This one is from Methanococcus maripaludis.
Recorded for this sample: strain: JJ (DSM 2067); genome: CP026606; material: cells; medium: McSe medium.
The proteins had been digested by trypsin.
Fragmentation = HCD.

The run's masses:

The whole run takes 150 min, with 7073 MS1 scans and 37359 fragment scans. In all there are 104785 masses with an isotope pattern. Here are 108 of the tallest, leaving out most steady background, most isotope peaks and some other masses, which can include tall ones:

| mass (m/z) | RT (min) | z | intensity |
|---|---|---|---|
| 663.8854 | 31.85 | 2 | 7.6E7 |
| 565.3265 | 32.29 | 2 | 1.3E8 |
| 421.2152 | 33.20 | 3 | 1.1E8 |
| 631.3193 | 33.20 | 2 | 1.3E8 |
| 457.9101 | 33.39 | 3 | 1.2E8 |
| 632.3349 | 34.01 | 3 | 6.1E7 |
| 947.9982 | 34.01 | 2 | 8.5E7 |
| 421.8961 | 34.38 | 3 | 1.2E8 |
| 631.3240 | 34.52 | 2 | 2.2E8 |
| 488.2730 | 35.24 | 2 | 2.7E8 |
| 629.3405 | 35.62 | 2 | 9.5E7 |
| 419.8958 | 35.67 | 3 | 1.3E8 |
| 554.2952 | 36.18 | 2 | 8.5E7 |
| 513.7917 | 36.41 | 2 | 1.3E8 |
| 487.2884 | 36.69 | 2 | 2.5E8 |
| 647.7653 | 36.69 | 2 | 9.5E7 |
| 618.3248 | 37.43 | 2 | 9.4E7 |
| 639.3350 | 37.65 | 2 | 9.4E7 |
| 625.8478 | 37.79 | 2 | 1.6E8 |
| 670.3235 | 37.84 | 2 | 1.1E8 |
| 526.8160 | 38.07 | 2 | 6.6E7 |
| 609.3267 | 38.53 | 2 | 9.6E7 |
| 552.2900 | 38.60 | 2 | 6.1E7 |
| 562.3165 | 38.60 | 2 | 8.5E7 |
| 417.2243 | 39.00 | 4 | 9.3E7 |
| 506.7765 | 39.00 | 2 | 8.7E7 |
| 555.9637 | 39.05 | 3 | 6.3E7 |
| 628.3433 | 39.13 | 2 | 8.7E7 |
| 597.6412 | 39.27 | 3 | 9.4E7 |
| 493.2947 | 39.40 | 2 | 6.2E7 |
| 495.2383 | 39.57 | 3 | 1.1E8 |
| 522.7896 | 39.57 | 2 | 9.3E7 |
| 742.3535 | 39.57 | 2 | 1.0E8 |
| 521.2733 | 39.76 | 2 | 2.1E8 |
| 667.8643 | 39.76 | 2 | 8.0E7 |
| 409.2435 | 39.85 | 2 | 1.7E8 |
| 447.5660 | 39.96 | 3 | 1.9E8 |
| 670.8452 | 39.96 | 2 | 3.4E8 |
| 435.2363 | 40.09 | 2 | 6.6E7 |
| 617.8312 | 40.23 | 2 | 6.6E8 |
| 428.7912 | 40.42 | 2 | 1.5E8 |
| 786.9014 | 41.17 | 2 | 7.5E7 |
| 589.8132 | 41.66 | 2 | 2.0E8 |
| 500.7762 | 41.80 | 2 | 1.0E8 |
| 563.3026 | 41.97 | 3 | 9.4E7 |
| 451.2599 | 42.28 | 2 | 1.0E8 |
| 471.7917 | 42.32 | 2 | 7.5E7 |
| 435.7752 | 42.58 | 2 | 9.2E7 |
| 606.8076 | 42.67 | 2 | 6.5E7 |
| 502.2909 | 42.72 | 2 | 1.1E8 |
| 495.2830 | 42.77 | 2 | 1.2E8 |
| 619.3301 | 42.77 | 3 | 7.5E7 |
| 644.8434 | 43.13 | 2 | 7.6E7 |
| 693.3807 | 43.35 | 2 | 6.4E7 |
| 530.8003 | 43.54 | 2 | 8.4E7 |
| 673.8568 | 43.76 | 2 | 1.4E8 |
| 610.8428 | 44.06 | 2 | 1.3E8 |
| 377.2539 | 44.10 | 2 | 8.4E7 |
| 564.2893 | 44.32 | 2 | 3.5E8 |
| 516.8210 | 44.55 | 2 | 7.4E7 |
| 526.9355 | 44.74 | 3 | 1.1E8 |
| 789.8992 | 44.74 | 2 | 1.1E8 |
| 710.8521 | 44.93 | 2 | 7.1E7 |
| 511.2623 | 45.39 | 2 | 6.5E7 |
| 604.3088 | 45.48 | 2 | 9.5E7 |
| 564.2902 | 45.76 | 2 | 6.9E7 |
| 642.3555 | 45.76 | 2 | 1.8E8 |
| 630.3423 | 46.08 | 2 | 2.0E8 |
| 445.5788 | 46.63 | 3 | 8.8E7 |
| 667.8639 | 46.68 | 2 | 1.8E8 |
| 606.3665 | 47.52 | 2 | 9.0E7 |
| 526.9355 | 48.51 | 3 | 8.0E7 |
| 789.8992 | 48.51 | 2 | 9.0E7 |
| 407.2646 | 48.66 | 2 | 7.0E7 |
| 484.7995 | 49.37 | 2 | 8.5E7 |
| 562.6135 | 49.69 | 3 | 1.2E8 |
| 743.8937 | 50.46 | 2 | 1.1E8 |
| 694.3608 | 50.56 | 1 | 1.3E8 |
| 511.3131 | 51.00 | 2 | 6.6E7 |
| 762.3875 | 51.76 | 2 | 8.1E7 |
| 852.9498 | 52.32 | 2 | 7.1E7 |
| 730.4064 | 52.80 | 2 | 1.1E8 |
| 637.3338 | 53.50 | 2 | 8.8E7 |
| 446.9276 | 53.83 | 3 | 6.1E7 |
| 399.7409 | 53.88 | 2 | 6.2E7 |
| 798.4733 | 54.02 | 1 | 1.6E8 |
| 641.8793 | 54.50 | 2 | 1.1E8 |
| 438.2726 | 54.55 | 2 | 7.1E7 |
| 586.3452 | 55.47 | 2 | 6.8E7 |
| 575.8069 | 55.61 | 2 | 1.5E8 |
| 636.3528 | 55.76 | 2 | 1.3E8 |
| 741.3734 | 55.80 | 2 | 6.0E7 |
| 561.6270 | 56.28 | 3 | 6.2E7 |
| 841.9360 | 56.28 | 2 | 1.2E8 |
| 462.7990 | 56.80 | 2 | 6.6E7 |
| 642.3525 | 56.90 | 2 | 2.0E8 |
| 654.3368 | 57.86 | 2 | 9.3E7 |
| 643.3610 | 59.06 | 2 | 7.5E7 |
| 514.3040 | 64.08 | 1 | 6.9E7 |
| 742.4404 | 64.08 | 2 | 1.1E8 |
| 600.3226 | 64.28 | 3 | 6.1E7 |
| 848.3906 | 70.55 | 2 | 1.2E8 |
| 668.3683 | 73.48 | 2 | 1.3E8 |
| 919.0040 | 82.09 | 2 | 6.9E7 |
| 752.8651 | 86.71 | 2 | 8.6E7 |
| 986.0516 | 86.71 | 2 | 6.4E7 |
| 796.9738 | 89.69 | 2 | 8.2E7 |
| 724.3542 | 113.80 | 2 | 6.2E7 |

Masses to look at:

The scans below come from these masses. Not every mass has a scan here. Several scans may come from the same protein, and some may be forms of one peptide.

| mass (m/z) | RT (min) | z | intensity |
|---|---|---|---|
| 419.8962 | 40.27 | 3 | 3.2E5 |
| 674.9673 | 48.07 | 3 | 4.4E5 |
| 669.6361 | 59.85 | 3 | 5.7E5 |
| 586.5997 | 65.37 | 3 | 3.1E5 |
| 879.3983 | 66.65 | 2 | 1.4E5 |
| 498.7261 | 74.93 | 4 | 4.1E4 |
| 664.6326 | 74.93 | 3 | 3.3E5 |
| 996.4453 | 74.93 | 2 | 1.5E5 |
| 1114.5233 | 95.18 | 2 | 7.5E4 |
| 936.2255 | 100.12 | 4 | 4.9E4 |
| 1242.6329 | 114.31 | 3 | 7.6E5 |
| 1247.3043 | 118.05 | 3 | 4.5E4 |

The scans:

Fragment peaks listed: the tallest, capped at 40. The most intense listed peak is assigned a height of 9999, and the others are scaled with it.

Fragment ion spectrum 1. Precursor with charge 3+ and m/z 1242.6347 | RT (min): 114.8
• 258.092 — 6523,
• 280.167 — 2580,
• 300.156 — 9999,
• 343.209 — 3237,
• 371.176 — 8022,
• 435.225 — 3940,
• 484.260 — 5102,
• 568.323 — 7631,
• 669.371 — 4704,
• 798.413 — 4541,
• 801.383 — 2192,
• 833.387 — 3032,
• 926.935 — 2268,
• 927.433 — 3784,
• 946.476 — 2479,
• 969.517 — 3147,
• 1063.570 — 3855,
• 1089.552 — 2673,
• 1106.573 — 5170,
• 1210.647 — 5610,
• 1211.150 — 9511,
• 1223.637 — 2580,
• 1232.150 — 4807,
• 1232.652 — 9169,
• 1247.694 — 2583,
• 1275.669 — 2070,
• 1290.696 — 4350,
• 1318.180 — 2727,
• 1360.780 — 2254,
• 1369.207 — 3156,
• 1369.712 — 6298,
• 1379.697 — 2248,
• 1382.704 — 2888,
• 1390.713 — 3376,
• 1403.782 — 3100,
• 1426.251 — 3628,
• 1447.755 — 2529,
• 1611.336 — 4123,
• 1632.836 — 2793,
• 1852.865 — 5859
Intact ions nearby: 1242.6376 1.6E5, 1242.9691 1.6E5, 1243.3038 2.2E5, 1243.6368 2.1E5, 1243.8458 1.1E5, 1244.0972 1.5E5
Best hit: LADYPC[+57.0215]LLTSEPVTATMMTNIIALHK[+43.0058]ETPGAPAR - weak, 40%
Marked peaks: 343.209 y3; 568.323 y6; 669.371 y7; 798.413 y8; 969.517 y9; 1106.573 y10; 1290.696 y12; 1403.782 y13; 1232.150 y23++; 1390.713 y26++; 300.156 b3; 833.387 b7; 946.476 b8; 1089.552 y10-NH3; 1223.637 y23-NH3++; 371.176 internal-PC[+57.0215]L; 484.260 internal-PC[+57.0215]LL; 1232.652 y23++ iso1

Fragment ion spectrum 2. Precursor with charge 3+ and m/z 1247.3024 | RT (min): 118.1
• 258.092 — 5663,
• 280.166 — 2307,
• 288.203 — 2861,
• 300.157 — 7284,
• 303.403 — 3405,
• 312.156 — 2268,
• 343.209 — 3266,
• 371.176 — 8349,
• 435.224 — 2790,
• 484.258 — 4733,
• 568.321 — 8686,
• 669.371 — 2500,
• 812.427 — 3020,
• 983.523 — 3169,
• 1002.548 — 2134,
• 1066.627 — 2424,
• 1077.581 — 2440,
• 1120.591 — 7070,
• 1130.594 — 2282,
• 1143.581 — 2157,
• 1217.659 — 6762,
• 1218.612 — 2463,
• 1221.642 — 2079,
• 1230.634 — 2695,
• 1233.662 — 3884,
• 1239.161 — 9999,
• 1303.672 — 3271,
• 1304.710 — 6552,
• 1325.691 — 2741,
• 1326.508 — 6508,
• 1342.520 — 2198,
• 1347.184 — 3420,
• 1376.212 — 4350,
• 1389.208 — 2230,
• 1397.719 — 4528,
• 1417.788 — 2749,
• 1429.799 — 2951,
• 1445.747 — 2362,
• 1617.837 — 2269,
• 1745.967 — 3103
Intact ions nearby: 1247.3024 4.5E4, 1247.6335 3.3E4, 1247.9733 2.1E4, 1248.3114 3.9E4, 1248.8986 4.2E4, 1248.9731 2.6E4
Best hit: LADYPC[+57.0215]LLTSEPVTATMMTNIIALHKE[+57.0215]TPGAPAR - very weak, 20%; else LADYPC[+57.0215]LLTSEPVTATMMTNIIALHK[+57.0215]ETPGAPAR - very weak, 15%
The fragments leave the site open.
Marked peaks under the best match: 343.209 y3; 568.321 y6; 669.371 y7; 983.523 y9; 1120.591 y10; 1233.662 y11; 1304.710 y12; 1417.788 y13; 1745.967 y16; 1239.161 y23++; 1303.672 y24++; 1347.184 y25++; 1397.719 y26++; 300.157 b3; 1230.634 y23-NH3++; 1389.208 y26-NH3++; 1445.747 y27-NH3++; 258.092 internal-PC[+57.0215]; 371.176 internal-PC[+57.0215]L; 484.258 internal-PC[+57.0215]LL

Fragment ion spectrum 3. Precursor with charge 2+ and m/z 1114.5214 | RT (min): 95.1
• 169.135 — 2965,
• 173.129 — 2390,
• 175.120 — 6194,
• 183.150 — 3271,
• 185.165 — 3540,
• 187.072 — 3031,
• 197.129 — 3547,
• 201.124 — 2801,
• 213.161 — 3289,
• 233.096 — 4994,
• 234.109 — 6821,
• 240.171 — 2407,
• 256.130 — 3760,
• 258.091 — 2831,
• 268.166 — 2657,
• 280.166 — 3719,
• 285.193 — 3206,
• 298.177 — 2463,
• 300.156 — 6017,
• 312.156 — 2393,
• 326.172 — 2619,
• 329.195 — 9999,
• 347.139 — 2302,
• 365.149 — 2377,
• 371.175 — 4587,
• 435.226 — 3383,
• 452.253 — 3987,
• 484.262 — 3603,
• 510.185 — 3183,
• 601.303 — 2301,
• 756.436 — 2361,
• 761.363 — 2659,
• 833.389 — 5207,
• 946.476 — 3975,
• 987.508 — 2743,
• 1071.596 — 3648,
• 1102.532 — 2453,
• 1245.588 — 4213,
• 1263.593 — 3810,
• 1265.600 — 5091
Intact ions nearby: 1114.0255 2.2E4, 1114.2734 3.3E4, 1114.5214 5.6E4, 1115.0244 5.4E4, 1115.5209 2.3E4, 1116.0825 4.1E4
Best hit: LADYPC[+57.0215]LLTSEPVTATMMTN - strong, 90%
Marked peaks: 234.109 y2; 365.149 y3; 300.156 b3; 833.389 b7; 946.476 b8; 1263.593 b11; 347.139 y3-H2O; 1245.588 b11-H2O; 280.166 internal-PVT-H2O; 298.177 internal-PVT; 326.172 internal-EPV; 371.175 internal-PC[+57.0215]L; 484.262 internal-PC[+57.0215]LL; 601.303 internal-PVTATM

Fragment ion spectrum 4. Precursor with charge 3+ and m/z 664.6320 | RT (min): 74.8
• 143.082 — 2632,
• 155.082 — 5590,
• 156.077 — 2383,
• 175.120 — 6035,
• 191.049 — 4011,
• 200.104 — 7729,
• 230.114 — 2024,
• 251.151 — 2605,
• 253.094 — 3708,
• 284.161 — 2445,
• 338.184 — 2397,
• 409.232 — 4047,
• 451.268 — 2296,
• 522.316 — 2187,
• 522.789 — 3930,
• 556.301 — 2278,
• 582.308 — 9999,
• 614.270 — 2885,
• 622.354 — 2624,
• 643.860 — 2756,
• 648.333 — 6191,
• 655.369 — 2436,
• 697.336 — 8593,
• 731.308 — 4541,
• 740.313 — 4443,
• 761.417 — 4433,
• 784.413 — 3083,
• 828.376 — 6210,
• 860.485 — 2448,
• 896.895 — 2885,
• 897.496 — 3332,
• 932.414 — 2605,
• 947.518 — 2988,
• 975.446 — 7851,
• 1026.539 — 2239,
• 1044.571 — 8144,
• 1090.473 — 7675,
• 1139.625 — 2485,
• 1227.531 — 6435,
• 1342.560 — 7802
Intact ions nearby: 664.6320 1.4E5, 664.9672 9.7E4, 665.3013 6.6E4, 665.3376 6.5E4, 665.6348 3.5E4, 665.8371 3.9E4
Best hit: GAAAELHN[+0.9840]HDFMDMIYR - very strong, 99%
Marked peaks: 175.120 y1; 338.184 y2; 451.268 y3; 582.308 y4; 697.336 y5; 828.376 y6; 975.446 y7; 1090.473 y8; 1227.531 y9; 614.270 y9++; 1342.560 y10; 740.313 y11++; 896.895 y14++; 932.414 y15++; 200.104 b3; 731.308 y11-H2O++; 143.082 internal-AA; 251.151 internal-LH; 253.094 internal-HN[+0.9840]

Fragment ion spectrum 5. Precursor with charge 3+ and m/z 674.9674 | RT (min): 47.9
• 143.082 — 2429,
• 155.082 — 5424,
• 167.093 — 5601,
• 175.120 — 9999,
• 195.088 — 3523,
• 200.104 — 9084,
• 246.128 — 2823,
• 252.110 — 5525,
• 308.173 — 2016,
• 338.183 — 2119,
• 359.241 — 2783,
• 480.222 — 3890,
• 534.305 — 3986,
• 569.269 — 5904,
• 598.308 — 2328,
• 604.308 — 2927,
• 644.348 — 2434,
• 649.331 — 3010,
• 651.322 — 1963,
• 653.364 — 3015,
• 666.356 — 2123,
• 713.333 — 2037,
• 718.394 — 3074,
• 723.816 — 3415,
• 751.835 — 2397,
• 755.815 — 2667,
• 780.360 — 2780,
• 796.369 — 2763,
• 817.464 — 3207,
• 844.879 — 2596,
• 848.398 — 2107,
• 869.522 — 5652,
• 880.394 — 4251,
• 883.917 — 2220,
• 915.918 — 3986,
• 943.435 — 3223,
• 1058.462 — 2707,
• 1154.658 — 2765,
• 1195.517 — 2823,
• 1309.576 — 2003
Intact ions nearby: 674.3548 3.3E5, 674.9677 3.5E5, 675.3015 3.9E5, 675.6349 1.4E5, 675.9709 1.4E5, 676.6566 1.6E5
Relative to scan 4, the neutral mass is about 31.01 Da heavier. Recurring here: that scan's b3, y1 and y2. Shifted by that mass, divided by the ion's charge: scan 4's y11++ to 755.815.
Best hit: GAAAELHNHDFM[+15.9949]DM[+15.9949]IYR - strong, 90%
Marked peaks: 175.120 y1; 338.183 y2; 598.308 y4; 713.333 y5; 755.815 y11++; 200.104 b3; 534.305 y4-CH4SO; 649.331 y5-CH4SO; 796.369 y6-CH4SO; 943.435 y7-CH4SO; 1058.462 y8-CH4SO; 1195.517 y9-CH4SO; 1309.576 y10-CH4SO; 723.816 y11-CH4SO++

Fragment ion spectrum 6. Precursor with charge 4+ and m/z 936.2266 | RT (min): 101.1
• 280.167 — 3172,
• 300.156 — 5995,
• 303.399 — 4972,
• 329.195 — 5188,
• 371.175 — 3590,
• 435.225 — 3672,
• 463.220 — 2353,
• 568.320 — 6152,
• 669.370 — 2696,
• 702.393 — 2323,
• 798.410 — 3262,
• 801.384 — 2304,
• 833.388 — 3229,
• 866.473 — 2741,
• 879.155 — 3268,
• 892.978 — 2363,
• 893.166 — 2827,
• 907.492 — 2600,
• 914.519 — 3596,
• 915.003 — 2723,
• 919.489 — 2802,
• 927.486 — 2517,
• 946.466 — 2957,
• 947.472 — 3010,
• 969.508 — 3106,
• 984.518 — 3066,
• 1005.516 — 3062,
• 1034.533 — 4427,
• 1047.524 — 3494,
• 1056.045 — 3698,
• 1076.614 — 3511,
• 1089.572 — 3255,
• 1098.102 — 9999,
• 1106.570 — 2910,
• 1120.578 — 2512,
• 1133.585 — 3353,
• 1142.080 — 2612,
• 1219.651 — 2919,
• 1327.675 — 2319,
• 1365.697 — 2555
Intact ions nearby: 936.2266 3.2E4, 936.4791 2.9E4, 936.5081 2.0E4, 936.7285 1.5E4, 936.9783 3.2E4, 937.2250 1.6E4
Best hit: LADYPC[+57.0215]LLTSEPVTATMM[+15.9949]TNIIALHK[+43.0058]ETPGAPAR - very weak, 25%; else LADYPC[+57.0215]LLTSEPVTATM[+15.9949]MTNIIALHK[+43.0058]ETPGAPAR - very weak, 15%
The fragments leave the site open.
Marked peaks under the best match: 568.320 y6; 669.370 y7; 798.410 y8; 969.508 y9; 1106.570 y10; 1219.651 y11; 702.393 y13++; 866.473 y16++; 1005.516 y18++; 1056.045 y19++; 1142.080 y21++; 300.156 b3; 463.220 b4; 833.388 b7; 946.466 b8; 1047.524 b9; 1133.585 y21-NH3++; 435.225 a4; 371.175 internal-PC[+57.0215]L; 947.472 b8 iso1

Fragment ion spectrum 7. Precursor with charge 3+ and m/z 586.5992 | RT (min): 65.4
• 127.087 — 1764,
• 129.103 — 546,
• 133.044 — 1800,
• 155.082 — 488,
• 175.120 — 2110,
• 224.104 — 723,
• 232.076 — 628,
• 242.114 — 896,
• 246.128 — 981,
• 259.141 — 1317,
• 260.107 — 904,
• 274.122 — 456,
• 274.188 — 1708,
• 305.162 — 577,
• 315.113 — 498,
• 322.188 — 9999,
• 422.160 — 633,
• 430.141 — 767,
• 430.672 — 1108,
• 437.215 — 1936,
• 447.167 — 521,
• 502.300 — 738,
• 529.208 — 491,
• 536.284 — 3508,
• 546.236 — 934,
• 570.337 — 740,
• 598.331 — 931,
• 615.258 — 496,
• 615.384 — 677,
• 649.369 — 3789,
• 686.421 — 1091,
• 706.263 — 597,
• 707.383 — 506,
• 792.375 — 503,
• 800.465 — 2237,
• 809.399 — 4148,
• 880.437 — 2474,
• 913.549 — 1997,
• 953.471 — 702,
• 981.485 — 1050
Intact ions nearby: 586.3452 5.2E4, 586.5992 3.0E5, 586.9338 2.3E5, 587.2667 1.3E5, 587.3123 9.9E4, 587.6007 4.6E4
Best hit: VC[+57.0215]K[+43.0058]DC[+57.0215]ATAC[+57.0215]LVDFR - strong, 85%
Marked peaks: 175.120 y1; 322.188 y2; 437.215 y3; 536.284 y4; 649.369 y5; 809.399 y6; 880.437 y7; 981.485 y8; 260.107 b2; 546.236 b4; 706.263 b5; 305.162 y2-NH3; 792.375 y6-NH3; 529.208 b4-NH3; 430.672 b7-H2O++; 232.076 internal-C[+57.0215]A; 246.128 internal-C[+57.0215]L-CO; 274.122 internal-C[+57.0215]L; 447.167 internal-C[+57.0215]K[+43.0058]D; 133.044 imm C(cam)

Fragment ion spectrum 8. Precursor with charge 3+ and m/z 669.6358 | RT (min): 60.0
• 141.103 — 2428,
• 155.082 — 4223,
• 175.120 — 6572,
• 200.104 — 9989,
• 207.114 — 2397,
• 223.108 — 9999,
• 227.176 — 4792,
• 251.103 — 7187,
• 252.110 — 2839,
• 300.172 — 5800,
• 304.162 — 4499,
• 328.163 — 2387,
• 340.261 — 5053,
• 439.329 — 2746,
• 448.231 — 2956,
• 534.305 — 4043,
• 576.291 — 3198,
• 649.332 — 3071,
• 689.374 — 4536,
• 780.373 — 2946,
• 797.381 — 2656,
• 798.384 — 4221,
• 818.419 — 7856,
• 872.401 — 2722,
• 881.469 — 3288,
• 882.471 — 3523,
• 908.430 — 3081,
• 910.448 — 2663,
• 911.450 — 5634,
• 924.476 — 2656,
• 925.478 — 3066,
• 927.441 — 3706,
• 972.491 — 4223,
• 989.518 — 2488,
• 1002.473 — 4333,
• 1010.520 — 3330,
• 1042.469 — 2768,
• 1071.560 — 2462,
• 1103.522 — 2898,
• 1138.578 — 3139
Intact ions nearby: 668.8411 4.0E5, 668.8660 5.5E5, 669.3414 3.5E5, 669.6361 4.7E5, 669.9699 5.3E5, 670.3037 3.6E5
Best hit: GAAAELHNHDFM[+15.9949]DMIYR - very weak, 35%; else GAAAELHNHDFMDM[+15.9949]IYR - very weak, 20%
The fragments leave the site open.
Marked peaks under the best match: 175.120 y1; 200.104 b3; 780.373 y6-CH4SO; 927.441 y7-CH4SO; 1042.469 y8-CH4SO

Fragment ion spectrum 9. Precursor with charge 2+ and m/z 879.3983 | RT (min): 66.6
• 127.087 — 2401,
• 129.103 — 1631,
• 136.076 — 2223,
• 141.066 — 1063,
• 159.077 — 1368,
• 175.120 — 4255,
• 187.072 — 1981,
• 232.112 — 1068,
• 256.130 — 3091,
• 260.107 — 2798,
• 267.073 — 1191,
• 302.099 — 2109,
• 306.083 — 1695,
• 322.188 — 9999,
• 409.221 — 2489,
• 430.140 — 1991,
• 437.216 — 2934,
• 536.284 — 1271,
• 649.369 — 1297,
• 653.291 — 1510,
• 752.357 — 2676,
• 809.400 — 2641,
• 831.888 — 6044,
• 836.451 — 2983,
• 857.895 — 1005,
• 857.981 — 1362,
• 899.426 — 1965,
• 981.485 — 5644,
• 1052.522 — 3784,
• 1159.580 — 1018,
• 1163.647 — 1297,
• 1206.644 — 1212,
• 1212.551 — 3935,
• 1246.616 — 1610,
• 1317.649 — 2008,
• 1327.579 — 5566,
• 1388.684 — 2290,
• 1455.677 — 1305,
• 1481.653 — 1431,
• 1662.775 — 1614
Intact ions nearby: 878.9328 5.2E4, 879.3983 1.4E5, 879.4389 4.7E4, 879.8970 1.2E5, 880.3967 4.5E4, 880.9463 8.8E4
The same neutral mass as scan 7, at another charge. Shared peaks include that scan's b2, y1, y2, y3, y4, y5, y6 and y8.
Best hit: VC[+57.0215]K[+43.0058]DC[+57.0215]ATAC[+57.0215]LVDFR - strong, 90%
Marked peaks: 175.120 y1; 322.188 y2; 437.216 y3; 536.284 y4; 649.369 y5; 809.400 y6; 981.485 y8; 1052.522 y9; 1212.551 y10; 1327.579 y11; 260.107 b2; 1481.653 y12-NH3; 232.112 a2

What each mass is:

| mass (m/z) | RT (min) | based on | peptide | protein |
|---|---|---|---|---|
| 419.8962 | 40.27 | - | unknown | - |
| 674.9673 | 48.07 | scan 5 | GAAAELHNHDFM[+15.9949]DM[+15.9949]IYR | DUF2193 domain-containing protein (A0A8T4CPJ8) |
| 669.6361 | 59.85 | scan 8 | GAAAELHNHDFM[+15.9949]DMIYR (only a guess) | DUF2193 domain-containing protein (A0A8T4CPJ8), if the peptide is right |
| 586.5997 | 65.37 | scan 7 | VC[+57.0215]K[+43.0058]DC[+57.0215]ATAC[+57.0215]LVDFR | DUF2193 domain-containing protein (A0A8T4CPJ8) |
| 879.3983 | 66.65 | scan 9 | VC[+57.0215]K[+43.0058]DC[+57.0215]ATAC[+57.0215]LVDFR | DUF2193 domain-containing protein (A0A8T4CPJ8) |
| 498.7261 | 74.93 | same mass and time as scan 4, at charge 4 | GAAAELHN[+0.9840]HDFMDMIYR | DUF2193 domain-containing protein (A0A8T4CPJ8) |
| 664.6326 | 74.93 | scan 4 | GAAAELHN[+0.9840]HDFMDMIYR | DUF2193 domain-containing protein (A0A8T4CPJ8) |
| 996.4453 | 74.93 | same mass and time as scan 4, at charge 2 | GAAAELHN[+0.9840]HDFMDMIYR | DUF2193 domain-containing protein (A0A8T4CPJ8) |
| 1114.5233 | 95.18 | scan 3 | LADYPC[+57.0215]LLTSEPVTATMMTN | DUF2193 domain-containing protein (A0A8T4CPJ8) |
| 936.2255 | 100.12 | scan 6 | LADYPC[+57.0215]LLTSEPVTATMM[+15.9949]TNIIALHK[+43.0058]ETPGAPAR (only a guess) | DUF2193 domain-containing protein (A0A8T4CPJ8), if the peptide is right |
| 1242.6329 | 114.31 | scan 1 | LADYPC[+57.0215]LLTSEPVTATMMTNIIALHK[+43.0058]ETPGAPAR (only a guess) | DUF2193 domain-containing protein (A0A8T4CPJ8), if the peptide is right |
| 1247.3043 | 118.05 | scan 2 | LADYPC[+57.0215]LLTSEPVTATMMTNIIALHKE[+57.0215]TPGAPAR (only a guess) | DUF2193 domain-containing protein (A0A8T4CPJ8), if the peptide is right |

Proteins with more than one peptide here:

- Scans 3, 4, 5, 7 and 9: 3 peptides of DUF2193 domain-containing protein (HNP85_000665, A0A8T4CPJ8). These scans cover residues 364-380, 442-461 and 476-489 of its 499 residues. Scans 1, 2, 6 and 8 may belong here too.